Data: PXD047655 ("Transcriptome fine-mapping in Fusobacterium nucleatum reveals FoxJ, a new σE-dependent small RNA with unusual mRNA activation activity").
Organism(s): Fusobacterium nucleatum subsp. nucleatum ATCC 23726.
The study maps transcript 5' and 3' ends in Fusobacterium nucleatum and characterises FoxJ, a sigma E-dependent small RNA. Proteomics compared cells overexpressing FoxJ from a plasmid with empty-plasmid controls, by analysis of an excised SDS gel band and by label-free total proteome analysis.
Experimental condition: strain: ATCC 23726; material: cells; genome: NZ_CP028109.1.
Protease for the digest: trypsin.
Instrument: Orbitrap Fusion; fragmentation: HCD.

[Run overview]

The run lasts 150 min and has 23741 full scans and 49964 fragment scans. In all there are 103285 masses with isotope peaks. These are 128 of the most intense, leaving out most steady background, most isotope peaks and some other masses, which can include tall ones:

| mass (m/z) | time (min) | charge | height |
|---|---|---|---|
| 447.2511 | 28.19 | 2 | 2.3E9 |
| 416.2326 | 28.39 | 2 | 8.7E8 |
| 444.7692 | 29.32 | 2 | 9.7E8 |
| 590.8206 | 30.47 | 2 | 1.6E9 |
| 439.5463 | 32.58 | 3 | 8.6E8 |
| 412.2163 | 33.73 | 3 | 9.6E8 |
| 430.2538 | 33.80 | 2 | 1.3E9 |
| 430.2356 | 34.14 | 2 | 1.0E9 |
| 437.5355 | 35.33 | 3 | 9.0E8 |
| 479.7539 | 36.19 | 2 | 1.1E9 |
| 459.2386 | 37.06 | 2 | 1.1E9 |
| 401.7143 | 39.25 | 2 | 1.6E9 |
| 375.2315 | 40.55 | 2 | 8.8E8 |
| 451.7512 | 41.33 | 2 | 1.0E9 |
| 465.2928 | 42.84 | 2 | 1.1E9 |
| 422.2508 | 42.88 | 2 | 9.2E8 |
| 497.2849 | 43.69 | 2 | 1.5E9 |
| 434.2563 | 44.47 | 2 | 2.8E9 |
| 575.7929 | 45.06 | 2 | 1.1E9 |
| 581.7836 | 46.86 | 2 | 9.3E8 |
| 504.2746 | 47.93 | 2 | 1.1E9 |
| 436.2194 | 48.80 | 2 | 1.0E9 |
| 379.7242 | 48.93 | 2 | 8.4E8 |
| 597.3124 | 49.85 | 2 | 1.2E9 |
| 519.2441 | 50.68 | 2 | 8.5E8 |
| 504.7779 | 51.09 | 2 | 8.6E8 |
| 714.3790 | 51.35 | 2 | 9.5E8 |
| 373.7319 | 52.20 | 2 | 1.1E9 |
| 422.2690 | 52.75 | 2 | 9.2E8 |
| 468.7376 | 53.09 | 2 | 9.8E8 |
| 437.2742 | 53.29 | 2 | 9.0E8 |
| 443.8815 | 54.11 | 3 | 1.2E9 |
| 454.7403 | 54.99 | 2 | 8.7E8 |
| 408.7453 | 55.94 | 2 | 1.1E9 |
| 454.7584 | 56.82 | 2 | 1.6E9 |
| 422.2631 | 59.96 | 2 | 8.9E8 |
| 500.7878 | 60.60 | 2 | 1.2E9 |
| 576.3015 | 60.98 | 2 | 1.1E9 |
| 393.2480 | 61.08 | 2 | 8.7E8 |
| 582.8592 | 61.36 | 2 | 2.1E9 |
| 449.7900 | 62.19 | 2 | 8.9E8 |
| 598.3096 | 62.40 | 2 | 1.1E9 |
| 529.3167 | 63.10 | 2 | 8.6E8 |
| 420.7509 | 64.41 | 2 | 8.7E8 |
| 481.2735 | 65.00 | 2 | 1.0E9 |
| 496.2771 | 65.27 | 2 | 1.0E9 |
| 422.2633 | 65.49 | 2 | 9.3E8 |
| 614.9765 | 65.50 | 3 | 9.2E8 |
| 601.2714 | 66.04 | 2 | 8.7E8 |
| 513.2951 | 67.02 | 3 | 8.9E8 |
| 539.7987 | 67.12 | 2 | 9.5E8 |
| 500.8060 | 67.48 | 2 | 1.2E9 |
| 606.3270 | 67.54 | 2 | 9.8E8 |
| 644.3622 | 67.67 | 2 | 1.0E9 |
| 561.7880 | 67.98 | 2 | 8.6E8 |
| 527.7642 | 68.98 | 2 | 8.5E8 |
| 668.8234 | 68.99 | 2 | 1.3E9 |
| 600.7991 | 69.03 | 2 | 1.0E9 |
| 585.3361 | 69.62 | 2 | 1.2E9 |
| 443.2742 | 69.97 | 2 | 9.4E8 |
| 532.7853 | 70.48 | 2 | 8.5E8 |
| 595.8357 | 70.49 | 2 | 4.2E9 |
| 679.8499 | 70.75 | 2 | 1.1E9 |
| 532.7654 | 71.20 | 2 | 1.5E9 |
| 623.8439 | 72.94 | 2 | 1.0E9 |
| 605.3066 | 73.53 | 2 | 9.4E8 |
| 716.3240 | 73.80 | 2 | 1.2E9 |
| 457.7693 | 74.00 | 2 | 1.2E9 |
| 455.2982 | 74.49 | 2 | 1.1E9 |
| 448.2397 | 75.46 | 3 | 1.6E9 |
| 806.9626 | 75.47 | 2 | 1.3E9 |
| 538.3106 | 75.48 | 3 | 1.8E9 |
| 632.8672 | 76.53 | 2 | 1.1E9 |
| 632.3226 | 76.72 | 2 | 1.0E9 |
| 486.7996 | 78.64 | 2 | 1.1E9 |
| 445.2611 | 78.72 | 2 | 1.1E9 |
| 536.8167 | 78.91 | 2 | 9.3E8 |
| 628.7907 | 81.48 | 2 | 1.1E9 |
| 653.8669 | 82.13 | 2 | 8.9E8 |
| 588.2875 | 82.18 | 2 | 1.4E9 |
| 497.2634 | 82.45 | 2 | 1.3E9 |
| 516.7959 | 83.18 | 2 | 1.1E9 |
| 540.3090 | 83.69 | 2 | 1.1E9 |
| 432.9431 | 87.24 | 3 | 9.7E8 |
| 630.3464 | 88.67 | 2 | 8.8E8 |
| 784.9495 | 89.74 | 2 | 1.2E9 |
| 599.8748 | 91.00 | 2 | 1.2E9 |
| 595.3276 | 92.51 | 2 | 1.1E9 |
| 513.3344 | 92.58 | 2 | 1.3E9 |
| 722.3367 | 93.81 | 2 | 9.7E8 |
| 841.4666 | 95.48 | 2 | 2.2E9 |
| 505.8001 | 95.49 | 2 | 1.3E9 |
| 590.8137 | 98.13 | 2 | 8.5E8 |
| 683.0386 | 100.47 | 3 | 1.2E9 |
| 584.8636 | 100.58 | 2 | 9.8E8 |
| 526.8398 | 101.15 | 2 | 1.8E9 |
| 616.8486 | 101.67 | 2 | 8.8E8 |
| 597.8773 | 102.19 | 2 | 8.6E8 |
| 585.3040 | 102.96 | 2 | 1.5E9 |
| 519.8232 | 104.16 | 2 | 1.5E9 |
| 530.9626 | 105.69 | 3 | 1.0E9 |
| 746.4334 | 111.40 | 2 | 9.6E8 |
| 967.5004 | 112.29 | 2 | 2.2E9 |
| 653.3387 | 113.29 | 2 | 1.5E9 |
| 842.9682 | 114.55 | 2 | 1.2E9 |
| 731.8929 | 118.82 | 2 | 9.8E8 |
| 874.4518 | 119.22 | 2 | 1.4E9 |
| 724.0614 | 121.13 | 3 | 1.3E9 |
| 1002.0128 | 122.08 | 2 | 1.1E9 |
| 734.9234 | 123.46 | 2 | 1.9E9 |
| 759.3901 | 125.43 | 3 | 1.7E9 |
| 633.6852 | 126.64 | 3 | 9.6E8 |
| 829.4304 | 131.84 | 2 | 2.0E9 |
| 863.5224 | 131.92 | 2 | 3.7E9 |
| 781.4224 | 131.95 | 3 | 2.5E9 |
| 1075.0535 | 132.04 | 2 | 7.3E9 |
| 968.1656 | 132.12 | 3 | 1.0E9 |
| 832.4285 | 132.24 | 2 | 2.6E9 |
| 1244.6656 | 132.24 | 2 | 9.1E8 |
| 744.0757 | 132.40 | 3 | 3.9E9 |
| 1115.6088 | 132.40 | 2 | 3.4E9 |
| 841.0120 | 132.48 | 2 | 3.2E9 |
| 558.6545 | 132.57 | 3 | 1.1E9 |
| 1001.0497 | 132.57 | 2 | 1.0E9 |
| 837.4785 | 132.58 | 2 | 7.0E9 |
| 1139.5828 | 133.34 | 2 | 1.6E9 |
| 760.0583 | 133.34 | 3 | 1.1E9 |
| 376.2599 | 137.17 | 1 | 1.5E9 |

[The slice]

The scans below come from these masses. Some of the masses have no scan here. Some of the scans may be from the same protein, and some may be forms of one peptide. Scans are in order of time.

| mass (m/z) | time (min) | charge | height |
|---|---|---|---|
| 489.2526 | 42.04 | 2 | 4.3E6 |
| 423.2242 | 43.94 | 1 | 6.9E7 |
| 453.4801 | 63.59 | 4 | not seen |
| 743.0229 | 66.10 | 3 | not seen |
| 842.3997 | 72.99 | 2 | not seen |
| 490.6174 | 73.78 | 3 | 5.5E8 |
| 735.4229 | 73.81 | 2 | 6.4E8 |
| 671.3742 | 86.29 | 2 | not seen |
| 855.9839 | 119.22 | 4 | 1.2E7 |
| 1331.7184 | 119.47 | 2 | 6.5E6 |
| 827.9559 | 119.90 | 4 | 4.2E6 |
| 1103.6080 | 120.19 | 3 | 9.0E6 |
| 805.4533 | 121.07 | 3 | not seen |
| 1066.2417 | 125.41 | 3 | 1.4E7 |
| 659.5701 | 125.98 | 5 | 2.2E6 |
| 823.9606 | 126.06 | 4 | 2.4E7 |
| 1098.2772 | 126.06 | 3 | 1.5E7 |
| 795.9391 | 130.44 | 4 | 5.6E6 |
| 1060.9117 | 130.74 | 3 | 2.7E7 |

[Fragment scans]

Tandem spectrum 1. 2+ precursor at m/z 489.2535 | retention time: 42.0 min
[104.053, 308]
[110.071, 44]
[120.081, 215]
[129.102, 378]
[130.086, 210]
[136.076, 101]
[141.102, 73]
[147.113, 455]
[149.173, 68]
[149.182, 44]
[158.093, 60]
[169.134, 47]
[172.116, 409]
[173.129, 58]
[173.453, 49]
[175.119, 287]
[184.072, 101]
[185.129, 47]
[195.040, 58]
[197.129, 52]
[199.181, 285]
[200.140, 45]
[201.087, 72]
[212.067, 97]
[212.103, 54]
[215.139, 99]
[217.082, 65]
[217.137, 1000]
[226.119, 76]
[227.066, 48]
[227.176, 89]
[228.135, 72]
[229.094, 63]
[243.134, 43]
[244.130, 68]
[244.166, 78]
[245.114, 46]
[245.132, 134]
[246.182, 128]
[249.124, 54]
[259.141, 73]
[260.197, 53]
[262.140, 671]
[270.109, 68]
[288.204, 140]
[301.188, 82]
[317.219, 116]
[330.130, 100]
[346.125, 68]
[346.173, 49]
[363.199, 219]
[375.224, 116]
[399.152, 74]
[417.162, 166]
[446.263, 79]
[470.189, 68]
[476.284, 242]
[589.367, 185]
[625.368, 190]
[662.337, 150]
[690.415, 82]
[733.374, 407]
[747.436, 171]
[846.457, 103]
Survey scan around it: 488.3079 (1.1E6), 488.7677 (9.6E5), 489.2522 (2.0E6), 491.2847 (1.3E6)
Likeliest peptide: MLASEEAVK, probability 99%
Annotation: 104.053 is immonium M, 129.102 is y1-H2O, 130.086 is y1-NH3, 147.113 is y1, 217.137 is a2, 245.132 is b2, 246.182 is y2, 317.219 is y3, 330.130 is internal EEA, 346.125 is internal SEE, 417.162 is internal ASEE, 446.263 is y4, 662.337 is y6, 733.374 is y7, 846.457 is y8

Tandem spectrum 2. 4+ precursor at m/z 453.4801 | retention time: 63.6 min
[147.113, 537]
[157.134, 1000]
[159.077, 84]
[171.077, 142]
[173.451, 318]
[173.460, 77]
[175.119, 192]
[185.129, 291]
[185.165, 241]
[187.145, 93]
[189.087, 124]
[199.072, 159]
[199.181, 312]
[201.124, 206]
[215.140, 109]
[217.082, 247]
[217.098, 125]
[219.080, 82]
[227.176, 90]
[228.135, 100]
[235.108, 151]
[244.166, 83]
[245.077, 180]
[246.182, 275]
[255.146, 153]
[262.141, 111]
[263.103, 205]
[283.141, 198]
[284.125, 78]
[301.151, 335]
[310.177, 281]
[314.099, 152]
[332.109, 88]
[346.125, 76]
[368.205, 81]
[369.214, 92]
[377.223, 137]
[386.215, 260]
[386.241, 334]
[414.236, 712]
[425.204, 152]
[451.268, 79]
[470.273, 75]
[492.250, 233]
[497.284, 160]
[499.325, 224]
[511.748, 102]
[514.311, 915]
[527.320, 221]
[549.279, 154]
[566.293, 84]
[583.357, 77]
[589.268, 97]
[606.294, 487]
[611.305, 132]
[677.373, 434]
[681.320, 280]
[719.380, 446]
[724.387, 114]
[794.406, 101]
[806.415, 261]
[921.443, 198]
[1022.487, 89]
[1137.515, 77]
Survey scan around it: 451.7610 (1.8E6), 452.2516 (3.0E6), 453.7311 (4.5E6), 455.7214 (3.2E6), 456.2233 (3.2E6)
Likeliest peptide: KGDIIFDTDEYPNRK, probability 99%
Annotation: 147.113 is y1, 283.141 is b3-H2O, 284.125 is b3-NH3, 301.151 is b3, 314.099 is internal DTD-H2O, 332.109 is internal DTD, 346.125 is internal TDE, 368.205 is internal PNR, 386.241 is a4, 414.236 is b4, 497.284 is y4-NH3, 499.325 is a5, 511.748 is y8²⁺, 514.311 is y4, 527.320 is b5, 677.373 is y5, 806.415 is y6, 921.443 is y7, 1022.487 is y8, 1137.515 is y9
Apparently also in the isolation window: IIDDYIR [z=2] - 175.119 is y1, 227.176 is b2, 451.268 is y3, 566.293 is y4, 681.320 is y5, 794.406 is y6

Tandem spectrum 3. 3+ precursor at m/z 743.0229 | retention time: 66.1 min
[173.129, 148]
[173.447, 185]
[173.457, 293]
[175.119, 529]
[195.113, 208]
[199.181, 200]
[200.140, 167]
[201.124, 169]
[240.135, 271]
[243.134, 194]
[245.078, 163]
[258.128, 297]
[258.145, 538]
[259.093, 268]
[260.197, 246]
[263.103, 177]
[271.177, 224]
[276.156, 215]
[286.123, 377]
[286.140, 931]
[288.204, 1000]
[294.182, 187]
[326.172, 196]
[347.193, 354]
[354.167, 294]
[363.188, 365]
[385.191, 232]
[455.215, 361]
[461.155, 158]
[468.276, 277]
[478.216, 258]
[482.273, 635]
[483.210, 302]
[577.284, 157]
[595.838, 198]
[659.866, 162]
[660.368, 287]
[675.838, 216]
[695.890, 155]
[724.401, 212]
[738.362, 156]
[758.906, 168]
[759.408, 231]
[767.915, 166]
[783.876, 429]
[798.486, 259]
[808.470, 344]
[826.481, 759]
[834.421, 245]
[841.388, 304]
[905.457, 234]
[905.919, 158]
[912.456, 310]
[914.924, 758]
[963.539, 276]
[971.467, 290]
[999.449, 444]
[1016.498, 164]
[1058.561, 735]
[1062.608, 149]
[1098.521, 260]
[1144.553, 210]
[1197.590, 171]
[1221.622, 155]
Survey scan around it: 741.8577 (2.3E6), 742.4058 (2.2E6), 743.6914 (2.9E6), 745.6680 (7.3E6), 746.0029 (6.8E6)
Likeliest peptide: GDIIFDTDEYPNRKTDAEK, probability 99%
Annotation: 258.145 is a3, 276.156 is y2, 286.140 is b3, 347.193 is y3, 461.155 is internal DTDE, 675.838 is y11²⁺, 783.876 is y13²⁺, 841.388 is y14²⁺, 905.919 is y15-H2O²⁺, 914.924 is y15²⁺, 971.467 is y16²⁺, 1058.561 is y9, 1221.622 is y10
Apparently also in the isolation window: ALREVVGTHVQQAGSLVDSEK [z=3] - 363.188 is y3, 478.216 is y4, 577.284 is y5, 826.481 is b8, 834.421 is y8, 905.457 is y9, 963.539 is b9, 1062.608 is b10

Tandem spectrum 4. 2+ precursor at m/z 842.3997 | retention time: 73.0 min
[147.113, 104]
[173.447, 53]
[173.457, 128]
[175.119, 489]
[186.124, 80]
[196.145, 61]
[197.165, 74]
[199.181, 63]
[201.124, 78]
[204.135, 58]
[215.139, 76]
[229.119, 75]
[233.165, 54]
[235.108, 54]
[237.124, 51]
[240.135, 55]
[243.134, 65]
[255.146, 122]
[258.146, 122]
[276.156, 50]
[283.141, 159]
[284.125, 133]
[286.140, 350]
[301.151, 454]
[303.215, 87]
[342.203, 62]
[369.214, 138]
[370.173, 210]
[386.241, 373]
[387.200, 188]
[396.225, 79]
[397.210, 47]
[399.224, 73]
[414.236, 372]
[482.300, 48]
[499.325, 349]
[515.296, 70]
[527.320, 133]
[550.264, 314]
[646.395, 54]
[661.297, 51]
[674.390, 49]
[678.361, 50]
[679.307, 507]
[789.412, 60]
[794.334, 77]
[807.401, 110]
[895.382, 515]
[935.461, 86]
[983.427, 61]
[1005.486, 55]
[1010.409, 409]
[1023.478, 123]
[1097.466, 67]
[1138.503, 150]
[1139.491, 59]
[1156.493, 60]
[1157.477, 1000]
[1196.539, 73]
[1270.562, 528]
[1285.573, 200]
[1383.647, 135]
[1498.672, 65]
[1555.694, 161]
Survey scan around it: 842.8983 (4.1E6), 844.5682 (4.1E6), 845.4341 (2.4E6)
Against scan 2, this peptide measures about 127.11 Da lighter. The peaks in common include scan 2's b3, b4 and b5. Shifted by that mass: scan 2's y4 to 387.200 (y3 here), y5 to 550.264 (y4 here), y6 to 679.307 (y5 here), y7 to 794.334 (y6 here), y8 to 895.382 (y7 here).
Likeliest peptide: KGDIIFDTDEYPN[+0.9840]R, probability 98%
Annotation: 175.119 is y1, 186.124 is b2, 201.124 is internal DI-CO, 229.119 is internal DI, 283.141 is b3-H2O, 284.125 is b3-NH3, 286.140 is internal GDI, 301.151 is b3, 342.203 is internal DII, 370.173 is y3-NH3, 386.241 is a4, 387.200 is y3, 396.225 is b4-H2O, 397.210 is b4-NH3, 399.224 is internal GDII, 414.236 is b4, 499.325 is a5, 527.320 is b5, 550.264 is y4, 646.395 is a6, 661.297 is y5-H2O, 674.390 is b6, 679.307 is y5, 789.412 is b7, 794.334 is y6, 895.382 is y7, 1005.486 is b9, 1010.409 is y8, 1157.477 is y9, 1270.562 is y10, 1383.647 is y11, 1498.672 is y12, 1555.694 is y13

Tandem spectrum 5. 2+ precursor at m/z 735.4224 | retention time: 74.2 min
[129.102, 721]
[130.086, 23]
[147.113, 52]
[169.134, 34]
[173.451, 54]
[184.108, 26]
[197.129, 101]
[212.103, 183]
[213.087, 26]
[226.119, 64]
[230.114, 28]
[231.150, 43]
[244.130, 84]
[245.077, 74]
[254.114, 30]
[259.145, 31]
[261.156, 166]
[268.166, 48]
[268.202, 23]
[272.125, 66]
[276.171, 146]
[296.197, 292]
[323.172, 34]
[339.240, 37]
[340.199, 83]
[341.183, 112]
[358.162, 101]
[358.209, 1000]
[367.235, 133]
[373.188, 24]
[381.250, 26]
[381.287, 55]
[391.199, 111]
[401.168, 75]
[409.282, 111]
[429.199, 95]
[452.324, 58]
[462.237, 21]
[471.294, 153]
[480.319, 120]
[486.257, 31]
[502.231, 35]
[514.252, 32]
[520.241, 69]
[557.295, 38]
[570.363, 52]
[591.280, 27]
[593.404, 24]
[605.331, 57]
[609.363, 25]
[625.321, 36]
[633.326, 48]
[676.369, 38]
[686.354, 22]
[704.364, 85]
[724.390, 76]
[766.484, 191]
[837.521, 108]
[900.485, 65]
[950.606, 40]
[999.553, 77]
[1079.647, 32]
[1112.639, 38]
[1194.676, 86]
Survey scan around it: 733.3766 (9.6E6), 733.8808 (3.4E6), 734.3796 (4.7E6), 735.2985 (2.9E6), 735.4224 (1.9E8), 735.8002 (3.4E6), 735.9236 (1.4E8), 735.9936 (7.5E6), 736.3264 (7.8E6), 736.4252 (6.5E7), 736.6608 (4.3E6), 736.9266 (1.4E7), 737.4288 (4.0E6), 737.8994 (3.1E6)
Likeliest peptide: FKDEIAPVVIPNK, probability 99%
Annotation: 129.102 is y1-H2O, 130.086 is y1-NH3, 147.113 is y1, 169.134 is internal PV-CO, 184.108 is internal PN-CO, 197.129 is internal PV, 212.103 is internal PN, 244.130 is y2-NH3, 245.077 is internal DE, 259.145 is b2-NH3, 261.156 is y2, 268.166 is internal APV, 276.171 is b2, 296.197 is internal PVV, 340.199 is y3-H2O, 341.183 is y3-NH3, 358.162 is internal DEI, 358.209 is y3, 367.235 is internal APVV, 373.188 is b3-H2O, 381.250 is internal IAPV, 391.199 is b3, 409.282 is internal PVVI, 429.199 is internal DEIA, 471.294 is y4, 486.257 is internal KDEI, 502.231 is b4-H2O, 520.241 is b4, 570.363 is y5, 605.331 is a5, 633.326 is b5, 676.369 is a6, 686.354 is b6-H2O, 704.364 is b6, 766.484 is y7, 837.521 is y8, 900.485 is b8, 950.606 is y9, 999.553 is b9, 1079.647 is y10, 1112.639 is b10, 1194.676 is y11

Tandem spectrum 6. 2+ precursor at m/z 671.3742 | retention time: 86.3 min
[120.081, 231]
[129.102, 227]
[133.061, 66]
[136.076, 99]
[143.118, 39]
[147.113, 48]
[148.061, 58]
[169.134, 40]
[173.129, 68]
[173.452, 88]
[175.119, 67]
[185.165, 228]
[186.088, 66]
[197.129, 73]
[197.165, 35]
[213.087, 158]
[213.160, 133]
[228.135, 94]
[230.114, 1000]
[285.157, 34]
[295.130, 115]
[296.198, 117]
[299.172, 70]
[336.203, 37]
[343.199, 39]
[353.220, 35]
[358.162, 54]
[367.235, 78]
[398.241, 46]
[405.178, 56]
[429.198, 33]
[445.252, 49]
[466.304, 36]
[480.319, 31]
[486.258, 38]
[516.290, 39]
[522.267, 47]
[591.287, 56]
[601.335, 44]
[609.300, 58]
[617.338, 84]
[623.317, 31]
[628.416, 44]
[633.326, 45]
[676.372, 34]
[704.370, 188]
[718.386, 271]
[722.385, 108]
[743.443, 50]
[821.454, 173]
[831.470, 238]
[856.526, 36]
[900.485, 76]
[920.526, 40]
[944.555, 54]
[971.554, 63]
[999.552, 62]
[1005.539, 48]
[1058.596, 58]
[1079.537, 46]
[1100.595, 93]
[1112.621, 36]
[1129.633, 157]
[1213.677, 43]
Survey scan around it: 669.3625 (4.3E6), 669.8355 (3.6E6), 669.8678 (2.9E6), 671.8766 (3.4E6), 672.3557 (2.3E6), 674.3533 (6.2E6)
Against scan 5, this peptide measures about 128.10 Da lighter. Recurring here: that scan's b5, b8 and b9. Moved by the same mass: scan 5's y2 to 133.061 (y1 here), y3 to 230.114 (y2 here), y4 to 343.199 (y3 here).
Likeliest peptide: FKDEIAPVVIPN, probability 99%
Annotation: 120.081 is immonium F, 133.061 is y1, 213.087 is y2-NH3, 230.114 is y2, 296.198 is internal PVV, 343.199 is y3, 358.162 is internal DEI, 367.235 is internal APVV, 429.198 is internal DEIA, 486.258 is internal KDEI, 633.326 is b5, 900.485 is b8, 971.554 is a9, 999.552 is b9

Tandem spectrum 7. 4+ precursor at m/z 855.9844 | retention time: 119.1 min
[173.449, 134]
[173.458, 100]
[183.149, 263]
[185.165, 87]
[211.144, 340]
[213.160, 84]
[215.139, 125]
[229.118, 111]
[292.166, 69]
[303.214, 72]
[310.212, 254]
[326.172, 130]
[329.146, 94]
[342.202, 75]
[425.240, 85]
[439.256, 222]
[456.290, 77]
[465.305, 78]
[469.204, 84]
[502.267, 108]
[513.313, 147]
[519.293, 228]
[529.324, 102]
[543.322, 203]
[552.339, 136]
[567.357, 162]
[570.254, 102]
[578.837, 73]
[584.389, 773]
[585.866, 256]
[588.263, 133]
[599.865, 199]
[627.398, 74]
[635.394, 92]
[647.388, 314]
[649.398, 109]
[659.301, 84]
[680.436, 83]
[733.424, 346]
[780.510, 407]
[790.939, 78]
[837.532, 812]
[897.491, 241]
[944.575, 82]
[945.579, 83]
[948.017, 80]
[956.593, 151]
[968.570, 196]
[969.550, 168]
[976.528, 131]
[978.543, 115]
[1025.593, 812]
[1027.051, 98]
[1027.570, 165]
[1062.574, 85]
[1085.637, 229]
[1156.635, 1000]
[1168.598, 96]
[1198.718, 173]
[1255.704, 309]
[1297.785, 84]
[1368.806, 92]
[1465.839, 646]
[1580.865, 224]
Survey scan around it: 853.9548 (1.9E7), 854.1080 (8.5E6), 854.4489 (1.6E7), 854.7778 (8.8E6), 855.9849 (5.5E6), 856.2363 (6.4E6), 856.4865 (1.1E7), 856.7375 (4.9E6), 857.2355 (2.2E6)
Likeliest peptide: KYNLKPLVEIVATGTGGVDPLVMGMGPVPAIRK, probability 99%
Annotation: 183.149 is internal PL-CO, 185.165 is internal LV-CO, 211.144 is internal PL, 213.160 is internal LV, 229.118 is internal VE, 292.166 is b2, 303.214 is y2, 310.212 is internal PLV, 326.172 is internal DPL, 329.146 is internal GGVD, 342.202 is internal LVE, 425.240 is internal VDPL, 439.256 is internal PLVE, 502.267 is b4-NH3, 519.293 is b4, 543.322 is b9²⁺, 552.339 is internal PLVEI, 567.357 is y5-NH3, 584.389 is y5, 599.865 is b10²⁺, 647.388 is b5, 649.398 is b11²⁺, 733.424 is y14²⁺, 780.510 is y7, 790.939 is y15²⁺, 837.532 is y8, 897.491 is y18²⁺, 948.017 is y19²⁺, 956.593 is b8, 968.570 is y9, 976.528 is y20²⁺, 978.543 is b19²⁺, 1025.593 is y10, 1062.574 is y22²⁺, 1085.637 is b9, 1156.635 is y11, 1198.718 is b10, 1255.704 is y12, 1297.785 is b11, 1465.839 is y14, 1580.865 is y15

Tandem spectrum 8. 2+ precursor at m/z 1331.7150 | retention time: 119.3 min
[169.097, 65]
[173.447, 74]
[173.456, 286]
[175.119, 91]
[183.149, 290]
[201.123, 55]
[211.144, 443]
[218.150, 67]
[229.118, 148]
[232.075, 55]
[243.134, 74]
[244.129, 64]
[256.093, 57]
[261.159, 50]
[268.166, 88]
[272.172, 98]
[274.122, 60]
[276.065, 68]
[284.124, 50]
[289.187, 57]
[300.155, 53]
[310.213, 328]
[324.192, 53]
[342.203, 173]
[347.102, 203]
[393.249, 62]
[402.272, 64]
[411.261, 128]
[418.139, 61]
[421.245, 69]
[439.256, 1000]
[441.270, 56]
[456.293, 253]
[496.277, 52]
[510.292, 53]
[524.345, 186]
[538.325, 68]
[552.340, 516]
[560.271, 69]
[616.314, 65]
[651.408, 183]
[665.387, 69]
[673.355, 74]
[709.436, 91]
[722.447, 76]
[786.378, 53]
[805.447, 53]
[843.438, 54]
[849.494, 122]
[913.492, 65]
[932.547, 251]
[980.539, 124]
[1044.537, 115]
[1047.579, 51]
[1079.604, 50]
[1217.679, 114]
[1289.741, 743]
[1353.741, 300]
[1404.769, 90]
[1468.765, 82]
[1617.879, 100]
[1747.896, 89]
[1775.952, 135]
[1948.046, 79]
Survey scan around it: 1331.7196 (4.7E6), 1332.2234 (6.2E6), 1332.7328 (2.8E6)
Likeliest peptide: PLVEIVATGTGGVDPLVMGM[+15.9949]GPVPAIR, probability 90%; alternatively PLVEIVATGTGGVDPLVM[+15.9949]GMGPVPAIR, probability 5%
Localization is not certain.
Annotation (best match): 169.097 is internal PA, 175.119 is y1, 183.149 is a2, 201.123 is internal VE-CO, 211.144 is b2, 229.118 is internal VE, 243.134 is internal EI, 268.166 is internal VPA, 310.213 is b3, 324.192 is internal LVE-H2O, 342.203 is internal LVE, 411.261 is a4, 421.245 is b4-H2O, 439.256 is b4, 441.270 is internal VEIV, 456.293 is y4, 524.345 is a5, 552.340 is b5, 651.408 is b6, 709.436 is y7, 722.447 is b7, 849.494 is y9-CH4SO, 913.492 is y9, 980.539 is y10-CH4SO, 1044.537 is y10, 1079.604 is y11-CH4SO, 1289.741 is y13-CH4SO, 1353.741 is y13, 1404.769 is y14-CH4SO, 1468.765 is y14, 1617.879 is y17-CH4SO, 1775.952 is y19-CH4SO, 1948.046 is y21-CH4SO

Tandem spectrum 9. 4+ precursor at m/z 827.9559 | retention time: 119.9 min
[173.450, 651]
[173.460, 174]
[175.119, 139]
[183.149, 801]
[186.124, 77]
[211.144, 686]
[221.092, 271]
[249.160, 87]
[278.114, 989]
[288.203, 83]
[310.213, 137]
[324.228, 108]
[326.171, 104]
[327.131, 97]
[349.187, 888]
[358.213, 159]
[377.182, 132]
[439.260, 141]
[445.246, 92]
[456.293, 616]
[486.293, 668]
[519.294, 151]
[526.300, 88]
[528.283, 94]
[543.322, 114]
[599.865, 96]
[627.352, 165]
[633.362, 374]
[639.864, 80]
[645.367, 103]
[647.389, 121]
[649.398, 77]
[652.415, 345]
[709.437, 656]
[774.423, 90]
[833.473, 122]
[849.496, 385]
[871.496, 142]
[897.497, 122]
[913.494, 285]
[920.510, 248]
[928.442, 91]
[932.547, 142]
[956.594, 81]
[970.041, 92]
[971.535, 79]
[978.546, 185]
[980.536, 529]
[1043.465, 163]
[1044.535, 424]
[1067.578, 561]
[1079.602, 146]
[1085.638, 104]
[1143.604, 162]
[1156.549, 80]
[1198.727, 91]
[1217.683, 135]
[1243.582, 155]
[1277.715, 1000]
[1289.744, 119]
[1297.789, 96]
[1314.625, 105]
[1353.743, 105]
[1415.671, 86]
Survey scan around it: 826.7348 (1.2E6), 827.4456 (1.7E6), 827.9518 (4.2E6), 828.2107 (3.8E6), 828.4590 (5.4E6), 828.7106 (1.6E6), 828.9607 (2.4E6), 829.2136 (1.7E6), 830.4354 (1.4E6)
Relative to scan 8, this peptide measures about 646.38 Da heavier. Recurring here: scan 8's y1, y4, y7, y9, y10 and y13. Moved by the same mass: scan 8's b3 to 956.594 (b8 here), b4 to 1085.638 (b9 here), b5 to 1198.727 (b10 here), b6 to 1297.789 (b11 here).
Likeliest peptide: KYNLKPLVEIVATGTGGVDPLVMGM[+15.9949]GPVPAIR, probability 65%; alternatively KYNLKPLVEIVATGTGGVDPLVM[+15.9949]GMGPVPAIR, probability 35%
Localization is not certain.
Annotation (best match): 175.119 is y1, 288.203 is y2, 310.213 is internal PLV, 326.171 is internal DPL, 456.293 is y4, 519.294 is b4, 543.322 is b9²⁺, 599.865 is b10²⁺, 647.389 is b5, 649.398 is b11²⁺, 652.415 is y6, 709.437 is y7, 849.496 is y9-CH4SO, 871.496 is b17²⁺, 913.494 is y9, 956.594 is b8, 970.041 is b19-NH3²⁺, 978.546 is b19²⁺, 980.536 is y10-CH4SO, 1044.535 is y10, 1079.602 is y11-CH4SO, 1085.638 is b9, 1143.604 is y11, 1198.727 is b10, 1289.744 is y13-CH4SO, 1297.789 is b11, 1353.743 is y13
Apparently also in the isolation window: YGGVPIFSTVFPIEK [z=2] - 221.092 is b2, 278.114 is b3, 377.182 is b4, 486.293 is y4, 633.362 is y5, 833.473 is y7, 920.510 is y8, 1067.578 is y9, 1277.715 is y11

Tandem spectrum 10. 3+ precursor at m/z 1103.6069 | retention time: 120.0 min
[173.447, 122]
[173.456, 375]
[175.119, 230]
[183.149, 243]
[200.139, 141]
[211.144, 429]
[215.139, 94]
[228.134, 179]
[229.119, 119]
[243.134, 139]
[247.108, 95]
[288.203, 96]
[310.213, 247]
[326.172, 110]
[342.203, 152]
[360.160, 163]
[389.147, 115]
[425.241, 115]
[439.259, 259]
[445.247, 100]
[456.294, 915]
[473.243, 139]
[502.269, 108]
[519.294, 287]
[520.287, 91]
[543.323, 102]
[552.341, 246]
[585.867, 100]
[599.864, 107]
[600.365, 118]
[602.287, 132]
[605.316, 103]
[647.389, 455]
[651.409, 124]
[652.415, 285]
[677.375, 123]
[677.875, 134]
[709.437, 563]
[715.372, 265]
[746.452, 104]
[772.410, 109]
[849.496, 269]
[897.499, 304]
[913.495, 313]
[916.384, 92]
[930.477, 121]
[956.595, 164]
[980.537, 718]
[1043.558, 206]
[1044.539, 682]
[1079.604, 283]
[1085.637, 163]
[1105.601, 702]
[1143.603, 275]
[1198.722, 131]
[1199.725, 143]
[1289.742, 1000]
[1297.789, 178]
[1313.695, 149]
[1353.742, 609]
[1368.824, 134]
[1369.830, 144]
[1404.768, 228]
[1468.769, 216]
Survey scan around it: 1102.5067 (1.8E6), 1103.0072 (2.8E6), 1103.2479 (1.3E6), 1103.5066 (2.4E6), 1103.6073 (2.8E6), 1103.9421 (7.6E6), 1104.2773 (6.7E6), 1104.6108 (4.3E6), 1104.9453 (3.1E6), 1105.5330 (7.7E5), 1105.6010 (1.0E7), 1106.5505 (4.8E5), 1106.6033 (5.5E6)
Relative to scan 8, the neutral mass is about 646.38 Da heavier. Shared peaks include scan 8's y1, y4, y7, y10, y13 and y14. Shifted by that mass: scan 8's b3 to 956.595 (b8 here), b4 to 1085.637 (b9 here), b5 to 1198.722 (b10 here), b6 to 1297.789 (b11 here), b7 to 1368.824 (b12 here).
Likeliest peptide: KYNLKPLVEIVATGTGGVDPLVM[+15.9949]GMGPVPAIR, probability 50%; alternatively KYNLKPLVEIVATGTGGVDPLVMGM[+15.9949]GPVPAIR, probability 50%
Localization is not certain.
Annotation (best match): 175.119 is y1, 183.149 is internal PL-CO, 200.139 is internal NL-CO, 211.144 is internal PL, 215.139 is internal EI-CO, 228.134 is internal NL, 229.119 is internal VE, 243.134 is internal EI, 288.203 is y2, 310.213 is internal PLV, 326.172 is internal DPL, 342.203 is internal LVE, 425.241 is internal VDPL, 439.259 is internal PLVE, 456.294 is y4, 502.269 is b4-NH3, 519.294 is b4, 543.323 is b9²⁺, 552.341 is internal PLVEI, 599.864 is b10²⁺, 600.365 is b10²⁺ isotope, 647.389 is b5, 651.409 is internal PLVEIV, 652.415 is y6, 677.375 is y13²⁺, 677.875 is y13²⁺ isotope, 709.437 is y7, 897.499 is y9, 956.595 is b8, 980.537 is y10-CH4SO, 1044.539 is y10, 1079.604 is y11-CH4SO, 1085.637 is b9, 1143.603 is y11, 1198.722 is b10, 1199.725 is b10 isotope, 1289.742 is y13-CH4SO, 1297.789 is b11, 1353.742 is y13, 1368.824 is b12, 1369.830 is b12 isotope, 1404.768 is y14-CH4SO, 1468.769 is y14

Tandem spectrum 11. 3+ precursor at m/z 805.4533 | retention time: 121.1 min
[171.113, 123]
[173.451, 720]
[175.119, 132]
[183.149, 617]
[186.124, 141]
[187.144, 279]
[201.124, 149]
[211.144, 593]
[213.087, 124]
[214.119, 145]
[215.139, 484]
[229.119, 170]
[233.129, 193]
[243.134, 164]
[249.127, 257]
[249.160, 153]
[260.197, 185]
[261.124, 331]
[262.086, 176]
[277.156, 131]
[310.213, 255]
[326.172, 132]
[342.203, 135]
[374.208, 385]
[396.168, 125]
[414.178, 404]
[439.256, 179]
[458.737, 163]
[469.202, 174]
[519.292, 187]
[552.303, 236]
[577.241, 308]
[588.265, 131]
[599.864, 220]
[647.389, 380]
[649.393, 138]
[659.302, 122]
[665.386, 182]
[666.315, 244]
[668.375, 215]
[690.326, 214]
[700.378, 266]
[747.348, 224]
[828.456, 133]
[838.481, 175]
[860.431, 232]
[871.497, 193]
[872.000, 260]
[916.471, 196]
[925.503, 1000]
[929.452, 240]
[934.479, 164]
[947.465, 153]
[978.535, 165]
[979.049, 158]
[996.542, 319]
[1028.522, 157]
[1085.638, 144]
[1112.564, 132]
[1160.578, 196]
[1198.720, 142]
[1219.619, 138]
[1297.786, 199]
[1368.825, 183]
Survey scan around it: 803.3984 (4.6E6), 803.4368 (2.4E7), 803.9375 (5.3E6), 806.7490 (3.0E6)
Against scan 7, this peptide measures about 1006.57 Da lighter. The peaks in common include that scan's b4, b5, b9, b10, b10²⁺, b11, b11²⁺ and b19²⁺. Shifted by that mass: scan 7's y12 to 249.127 (y2 here).
Likeliest peptide: KYNLKPLVEIVATGTGGVDPLVM, probability 90%
Annotation: 249.127 is y2, 519.292 is b4, 599.864 is b10²⁺, 647.389 is b5, 649.393 is b11²⁺, 871.497 is b17²⁺, 872.000 is b17²⁺ isotope, 978.535 is b19²⁺, 1085.638 is b9, 1198.720 is b10, 1297.786 is b11, 1368.825 is b12

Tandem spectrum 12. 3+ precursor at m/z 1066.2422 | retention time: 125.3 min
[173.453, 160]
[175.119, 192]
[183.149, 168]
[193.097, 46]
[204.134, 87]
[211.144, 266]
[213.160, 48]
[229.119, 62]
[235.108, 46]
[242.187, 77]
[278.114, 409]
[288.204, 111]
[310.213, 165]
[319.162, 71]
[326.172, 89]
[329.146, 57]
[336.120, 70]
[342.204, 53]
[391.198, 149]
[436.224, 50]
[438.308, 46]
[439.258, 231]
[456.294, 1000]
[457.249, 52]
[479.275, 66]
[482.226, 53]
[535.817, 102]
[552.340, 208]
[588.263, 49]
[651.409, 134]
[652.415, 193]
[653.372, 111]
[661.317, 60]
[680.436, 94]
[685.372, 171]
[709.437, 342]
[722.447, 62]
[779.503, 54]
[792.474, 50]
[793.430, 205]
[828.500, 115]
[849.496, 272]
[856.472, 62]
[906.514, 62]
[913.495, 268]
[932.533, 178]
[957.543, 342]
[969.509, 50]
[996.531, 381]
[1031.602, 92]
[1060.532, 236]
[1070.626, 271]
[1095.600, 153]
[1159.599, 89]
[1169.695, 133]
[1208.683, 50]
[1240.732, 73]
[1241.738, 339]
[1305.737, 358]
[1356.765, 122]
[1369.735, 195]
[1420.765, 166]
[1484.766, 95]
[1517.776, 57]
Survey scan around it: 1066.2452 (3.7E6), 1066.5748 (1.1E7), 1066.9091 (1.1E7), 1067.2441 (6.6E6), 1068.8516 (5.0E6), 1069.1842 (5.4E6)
Compared with scan 8, this peptide measures about 534.29 Da heavier. Recurring here: that scan's y1, y4, y7 and y9.
Likeliest peptide: YNLKPLVEIVATGTGGVDPLVM[+15.9949]GM[+15.9949]GPVPAIR, probability 99%
Annotation: 175.119 is y1, 183.149 is internal PL-CO, 211.144 is internal PL, 213.160 is internal LV, 229.119 is internal VE, 242.187 is internal LK, 278.114 is b2, 288.204 is y2, 310.213 is internal PLV, 326.172 is internal DPL, 329.146 is internal GGVD, 342.204 is internal LVE, 391.198 is b3, 438.308 is internal KPLV, 439.258 is internal PLVE, 456.294 is y4, 457.249 is y9²⁺, 479.275 is b8²⁺, 535.817 is b9²⁺, 552.340 is internal PLVEI, 651.409 is internal PLVEIV, 652.415 is y6, 653.372 is y13-CH4SO²⁺, 685.372 is y13²⁺, 709.437 is y7, 792.474 is y8-CH4SO, 828.500 is b7, 849.496 is y9-CH4SO, 856.472 is y8, 913.495 is y9, 957.543 is b8, 996.531 is y10-CH4SO, 1060.532 is y10, 1070.626 is b9, 1095.600 is y11-CH4SO, 1159.599 is y11, 1169.695 is b10, 1208.683 is y12-CH4SO, 1240.732 is b11, 1305.737 is y13-CH4SO, 1369.735 is y13, 1420.765 is y14-CH4SO, 1484.766 is y14

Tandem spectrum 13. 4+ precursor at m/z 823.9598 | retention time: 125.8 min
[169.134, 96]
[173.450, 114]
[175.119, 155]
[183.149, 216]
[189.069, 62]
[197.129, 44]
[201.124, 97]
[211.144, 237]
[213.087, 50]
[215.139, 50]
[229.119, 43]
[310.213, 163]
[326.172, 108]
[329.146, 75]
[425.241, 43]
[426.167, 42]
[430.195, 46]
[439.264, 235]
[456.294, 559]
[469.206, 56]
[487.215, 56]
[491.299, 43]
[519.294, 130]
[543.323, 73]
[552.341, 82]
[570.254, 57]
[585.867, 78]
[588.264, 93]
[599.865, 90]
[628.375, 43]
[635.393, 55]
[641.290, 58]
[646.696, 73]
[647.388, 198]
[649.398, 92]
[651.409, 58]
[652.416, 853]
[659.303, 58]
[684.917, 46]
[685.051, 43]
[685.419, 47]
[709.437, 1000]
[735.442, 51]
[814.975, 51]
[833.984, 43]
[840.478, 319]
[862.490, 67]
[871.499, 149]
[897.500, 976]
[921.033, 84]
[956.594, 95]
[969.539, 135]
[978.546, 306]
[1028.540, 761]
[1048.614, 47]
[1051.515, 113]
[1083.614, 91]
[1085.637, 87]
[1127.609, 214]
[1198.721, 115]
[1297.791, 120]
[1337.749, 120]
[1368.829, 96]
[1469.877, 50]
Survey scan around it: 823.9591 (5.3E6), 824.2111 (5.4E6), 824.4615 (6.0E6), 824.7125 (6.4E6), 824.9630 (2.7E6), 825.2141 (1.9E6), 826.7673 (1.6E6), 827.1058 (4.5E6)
Compared with scan 7, the neutral mass is about 128.10 Da lighter. Shared peaks include that scan's b8, b9, b9²⁺, b10, b10²⁺, b11, b11²⁺ and b19²⁺. Moved by the same mass: that scan's y2 to 175.119 (y1 here), y5 to 456.294 (y4 here), y7 to 652.416 (y6 here), y8 to 709.437 (y7 here), y9 to 840.478 (y8 here).
Likeliest peptide: KYNLKPLVEIVATGTGGVDPLVMGMGPVPAIR, probability 99%
Annotation: 169.134 is internal PV-CO, 175.119 is y1, 183.149 is internal PL-CO, 189.069 is internal MG, 197.129 is internal PV, 201.124 is internal VE-CO, 211.144 is internal PL, 213.087 is internal DP, 229.119 is internal VE, 310.213 is internal PLV, 326.172 is internal DPL, 329.146 is internal GGVD, 425.241 is internal VDPL, 439.264 is y4-NH3, 456.294 is y4, 491.299 is a4, 519.294 is b4, 543.323 is b9²⁺, 552.341 is internal PLVEI, 599.865 is b10²⁺, 635.393 is y6-NH3, 647.388 is b5, 649.398 is b11²⁺, 651.409 is internal PLVEIV, 652.416 is y6, 684.917 is b12²⁺, 685.051 is b20³⁺, 685.419 is b12²⁺ isotope, 709.437 is y7, 735.442 is b13²⁺, 833.984 is b16-H2O²⁺, 840.478 is y8, 862.490 is b17-H2O²⁺, 871.499 is b17²⁺, 897.500 is y9, 921.033 is b18²⁺, 956.594 is b8, 969.539 is b19-H2O²⁺, 978.546 is b19²⁺, 1028.540 is y10, 1083.614 is b21²⁺, 1085.637 is b9, 1127.609 is y11, 1198.721 is b10, 1297.791 is b11, 1337.749 is y13, 1368.829 is b12, 1469.877 is b13

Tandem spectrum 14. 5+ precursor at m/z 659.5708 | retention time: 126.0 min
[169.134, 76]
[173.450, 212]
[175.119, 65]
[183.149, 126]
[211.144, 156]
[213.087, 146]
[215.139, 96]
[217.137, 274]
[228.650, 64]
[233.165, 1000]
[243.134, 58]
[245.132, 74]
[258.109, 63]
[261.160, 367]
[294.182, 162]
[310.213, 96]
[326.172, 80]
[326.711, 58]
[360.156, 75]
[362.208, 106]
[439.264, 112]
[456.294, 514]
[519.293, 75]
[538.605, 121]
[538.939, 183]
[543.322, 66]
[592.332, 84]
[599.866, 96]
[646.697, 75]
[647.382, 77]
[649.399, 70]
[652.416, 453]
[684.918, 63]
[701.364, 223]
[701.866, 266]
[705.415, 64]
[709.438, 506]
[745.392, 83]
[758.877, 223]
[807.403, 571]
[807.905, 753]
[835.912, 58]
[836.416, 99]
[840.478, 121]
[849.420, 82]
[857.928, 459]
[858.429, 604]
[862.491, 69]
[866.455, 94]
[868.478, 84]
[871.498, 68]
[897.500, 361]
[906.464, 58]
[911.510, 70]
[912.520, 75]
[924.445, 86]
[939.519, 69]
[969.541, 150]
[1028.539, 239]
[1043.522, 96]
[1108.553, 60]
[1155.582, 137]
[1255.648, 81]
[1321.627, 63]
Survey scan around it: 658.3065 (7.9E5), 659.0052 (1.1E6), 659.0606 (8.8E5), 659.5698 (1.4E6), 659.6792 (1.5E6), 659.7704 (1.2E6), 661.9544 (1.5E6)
Likeliest peptide: KYNLKPLVEIVATGTGGVDPLVMGMGPVPAIR as its M+1 isotope, probability 90%
Annotation: 175.119 is y1, 228.650 is y4²⁺, 294.182 is internal PVP, 310.213 is internal PLV, 326.172 is internal DPL, 326.711 is y6²⁺, 439.264 is y4-NH3, 456.294 is y4, 519.293 is b4, 543.322 is b9²⁺, 599.866 is b10²⁺, 649.399 is b11²⁺, 652.416 is y6, 684.918 is b12²⁺, 709.438 is y7, 840.478 is y8, 862.491 is b17-H2O²⁺, 871.498 is b17²⁺, 897.500 is y9, 912.520 is b18-NH3²⁺, 969.541 is b19-H2O²⁺, 1028.539 is y10

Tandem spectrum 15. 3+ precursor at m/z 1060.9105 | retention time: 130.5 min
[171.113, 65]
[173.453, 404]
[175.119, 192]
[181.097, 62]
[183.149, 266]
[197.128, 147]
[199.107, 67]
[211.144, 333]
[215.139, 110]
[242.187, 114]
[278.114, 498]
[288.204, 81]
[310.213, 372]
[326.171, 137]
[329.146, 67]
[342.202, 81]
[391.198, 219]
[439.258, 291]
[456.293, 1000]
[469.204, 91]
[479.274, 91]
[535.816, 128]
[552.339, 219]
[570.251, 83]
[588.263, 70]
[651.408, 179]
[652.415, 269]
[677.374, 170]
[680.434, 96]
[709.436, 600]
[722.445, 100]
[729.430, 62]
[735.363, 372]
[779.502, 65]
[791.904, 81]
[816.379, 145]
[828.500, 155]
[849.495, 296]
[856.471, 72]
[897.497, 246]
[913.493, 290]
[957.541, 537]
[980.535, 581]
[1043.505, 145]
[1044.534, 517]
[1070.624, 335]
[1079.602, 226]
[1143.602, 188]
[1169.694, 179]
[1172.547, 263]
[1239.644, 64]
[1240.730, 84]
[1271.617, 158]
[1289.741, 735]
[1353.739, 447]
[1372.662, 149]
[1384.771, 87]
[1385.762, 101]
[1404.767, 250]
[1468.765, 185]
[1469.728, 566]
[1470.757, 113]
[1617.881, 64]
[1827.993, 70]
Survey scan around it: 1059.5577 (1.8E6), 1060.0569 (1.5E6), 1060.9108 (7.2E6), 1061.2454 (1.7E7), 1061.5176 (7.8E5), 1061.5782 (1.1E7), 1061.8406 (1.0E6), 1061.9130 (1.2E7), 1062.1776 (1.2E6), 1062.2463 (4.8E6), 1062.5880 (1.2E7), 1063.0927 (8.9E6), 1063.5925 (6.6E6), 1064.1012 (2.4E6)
Compared with scan 12, the neutral mass is about 16.00 Da lighter. Shared peaks include that scan's b11, y1, y2, y4, y6, y7, y8 and y9. Shifted by that mass, divided by the ion's charge: that scan's y10 to 1044.534, y11 to 1143.602, y13 to 1353.739, y13²⁺ to 677.374, y14 to 1468.765.
Likeliest peptide: YNLKPLVEIVATGTGGVDPLVMGM[+15.9949]GPVPAIR, probability 90%; alternatively YNLKPLVEIVATGTGGVDPLVM[+15.9949]GMGPVPAIR, probability 5%
Localization is not certain.
Annotation (best match): 171.113 is internal VA, 175.119 is y1, 183.149 is internal PL-CO, 197.128 is internal PV, 211.144 is internal PL, 242.187 is internal LK, 278.114 is b2, 288.204 is y2, 310.213 is internal PLV, 326.171 is internal DPL, 329.146 is internal GGVD, 342.202 is internal LVE, 391.198 is b3, 439.258 is internal PLVE, 456.293 is y4, 479.274 is b8²⁺, 535.816 is b9²⁺, 552.339 is internal PLVEI, 651.408 is internal PLVEIV, 652.415 is y6, 677.374 is y13²⁺, 709.436 is y7, 729.430 is b6, 828.500 is b7, 849.495 is y9-CH4SO, 856.471 is y8, 913.493 is y9, 957.541 is b8, 980.535 is y10-CH4SO, 1044.534 is y10, 1070.624 is b9, 1079.602 is y11-CH4SO, 1143.602 is y11, 1169.694 is b10, 1240.730 is b11, 1289.741 is y13-CH4SO, 1353.739 is y13, 1404.767 is y14-CH4SO, 1468.765 is y14, 1617.881 is y17-CH4SO, 1827.993 is b18

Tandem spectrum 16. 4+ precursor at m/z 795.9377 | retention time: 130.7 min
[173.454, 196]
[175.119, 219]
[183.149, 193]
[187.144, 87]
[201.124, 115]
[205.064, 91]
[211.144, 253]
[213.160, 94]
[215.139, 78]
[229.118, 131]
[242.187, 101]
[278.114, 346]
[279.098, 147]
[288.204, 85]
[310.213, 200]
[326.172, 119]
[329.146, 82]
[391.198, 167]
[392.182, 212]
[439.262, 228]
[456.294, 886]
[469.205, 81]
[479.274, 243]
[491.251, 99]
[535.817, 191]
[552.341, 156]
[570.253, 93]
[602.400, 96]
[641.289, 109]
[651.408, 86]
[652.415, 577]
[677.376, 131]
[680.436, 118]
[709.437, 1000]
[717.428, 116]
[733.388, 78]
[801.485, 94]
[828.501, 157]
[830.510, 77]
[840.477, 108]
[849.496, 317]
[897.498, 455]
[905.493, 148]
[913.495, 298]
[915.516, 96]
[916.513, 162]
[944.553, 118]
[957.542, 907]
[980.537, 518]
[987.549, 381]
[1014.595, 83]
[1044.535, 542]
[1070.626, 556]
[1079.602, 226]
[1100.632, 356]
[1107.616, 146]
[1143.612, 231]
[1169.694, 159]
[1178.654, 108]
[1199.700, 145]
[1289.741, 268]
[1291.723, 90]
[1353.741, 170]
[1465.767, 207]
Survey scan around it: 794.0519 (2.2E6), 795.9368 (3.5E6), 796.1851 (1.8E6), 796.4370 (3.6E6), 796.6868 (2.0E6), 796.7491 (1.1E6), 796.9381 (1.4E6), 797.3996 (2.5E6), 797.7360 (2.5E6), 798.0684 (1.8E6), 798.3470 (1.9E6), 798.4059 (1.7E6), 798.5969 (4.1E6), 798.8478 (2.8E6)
The same neutral mass as scan 15, at another charge and at about the same time. A modification may sit on another residue here, which would move the fragments between the two sites. Recurring here: that scan's y2, y4, y6, y7, y10, y11, y13 and y13²⁺.
Likeliest peptide: YNLKPLVEIVATGTGGVDPLVM[+15.9949]GMGPVPAIR, probability 95%
Annotation: 175.119 is y1, 183.149 is internal PL-CO, 201.124 is internal VE-CO, 205.064 is internal M[+15.9949]G, 211.144 is internal PL, 213.160 is internal LV, 229.118 is internal VE, 242.187 is internal LK, 278.114 is b2, 288.204 is y2, 310.213 is internal PLV, 326.172 is internal DPL, 329.146 is internal GGVD, 391.198 is b3, 439.262 is y4-NH3, 456.294 is y4, 479.274 is b8²⁺, 535.817 is b9²⁺, 552.341 is internal PLVEI, 651.408 is internal PLVEIV, 652.415 is y6, 677.376 is y13²⁺, 709.437 is y7, 828.501 is b7, 840.477 is y8, 897.498 is y9, 905.493 is b18-H2O²⁺, 957.542 is b8, 980.537 is y10-CH4SO, 1044.535 is y10, 1070.626 is b9, 1079.602 is y11-CH4SO, 1143.612 is y11, 1169.694 is b10, 1289.741 is y13-CH4SO, 1353.741 is y13

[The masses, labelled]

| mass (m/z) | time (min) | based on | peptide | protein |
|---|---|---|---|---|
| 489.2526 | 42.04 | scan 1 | MLASEEAVK | atoB |
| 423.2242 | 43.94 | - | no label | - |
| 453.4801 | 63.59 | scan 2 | KGDIIFDTDEYPNRK | atoB |
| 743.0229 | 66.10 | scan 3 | GDIIFDTDEYPNRKTDAEK | atoB |
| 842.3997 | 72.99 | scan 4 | KGDIIFDTDEYPN[+0.9840]R | atoB |
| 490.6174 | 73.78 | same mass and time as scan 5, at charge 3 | FKDEIAPVVIPNK | atoB |
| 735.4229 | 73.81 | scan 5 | FKDEIAPVVIPNK | atoB |
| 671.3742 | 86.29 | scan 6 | FKDEIAPVVIPN | atoB |
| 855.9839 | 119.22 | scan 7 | KYNLKPLVEIVATGTGGVDPLVMGMGPVPAIRK | atoB |
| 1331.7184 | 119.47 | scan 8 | PLVEIVATGTGGVDPLVMGM[+15.9949]GPVPAIR (site uncertain) | atoB |
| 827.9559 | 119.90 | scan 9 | KYNLKPLVEIVATGTGGVDPLVMGM[+15.9949]GPVPAIR (site uncertain) | atoB |
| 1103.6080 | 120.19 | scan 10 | KYNLKPLVEIVATGTGGVDPLVM[+15.9949]GMGPVPAIR (site uncertain) | atoB |
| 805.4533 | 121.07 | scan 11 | KYNLKPLVEIVATGTGGVDPLVM | atoB |
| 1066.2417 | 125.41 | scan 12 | YNLKPLVEIVATGTGGVDPLVM[+15.9949]GM[+15.9949]GPVPAIR | atoB |
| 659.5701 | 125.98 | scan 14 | KYNLKPLVEIVATGTGGVDPLVMGMGPVPAIR as its M+1 isotope | atoB |
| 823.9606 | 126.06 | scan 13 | KYNLKPLVEIVATGTGGVDPLVMGMGPVPAIR | atoB |
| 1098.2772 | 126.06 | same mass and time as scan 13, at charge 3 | KYNLKPLVEIVATGTGGVDPLVMGMGPVPAIR | atoB |
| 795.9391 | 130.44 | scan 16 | YNLKPLVEIVATGTGGVDPLVM[+15.9949]GMGPVPAIR | atoB |
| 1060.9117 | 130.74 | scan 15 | YNLKPLVEIVATGTGGVDPLVMGM[+15.9949]GPVPAIR (site uncertain) | atoB |

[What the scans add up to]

- Scans 1, 2, 3, 4, 5, 6, 7, 8, 9, 10, 11, 12, 13, 14, 15 and 16: 11 peptides of Acetyl-CoA C-acetyltransferase (atoB, D5RE94). These scans cover residues 196-228 and 258-299 of its 402 residues.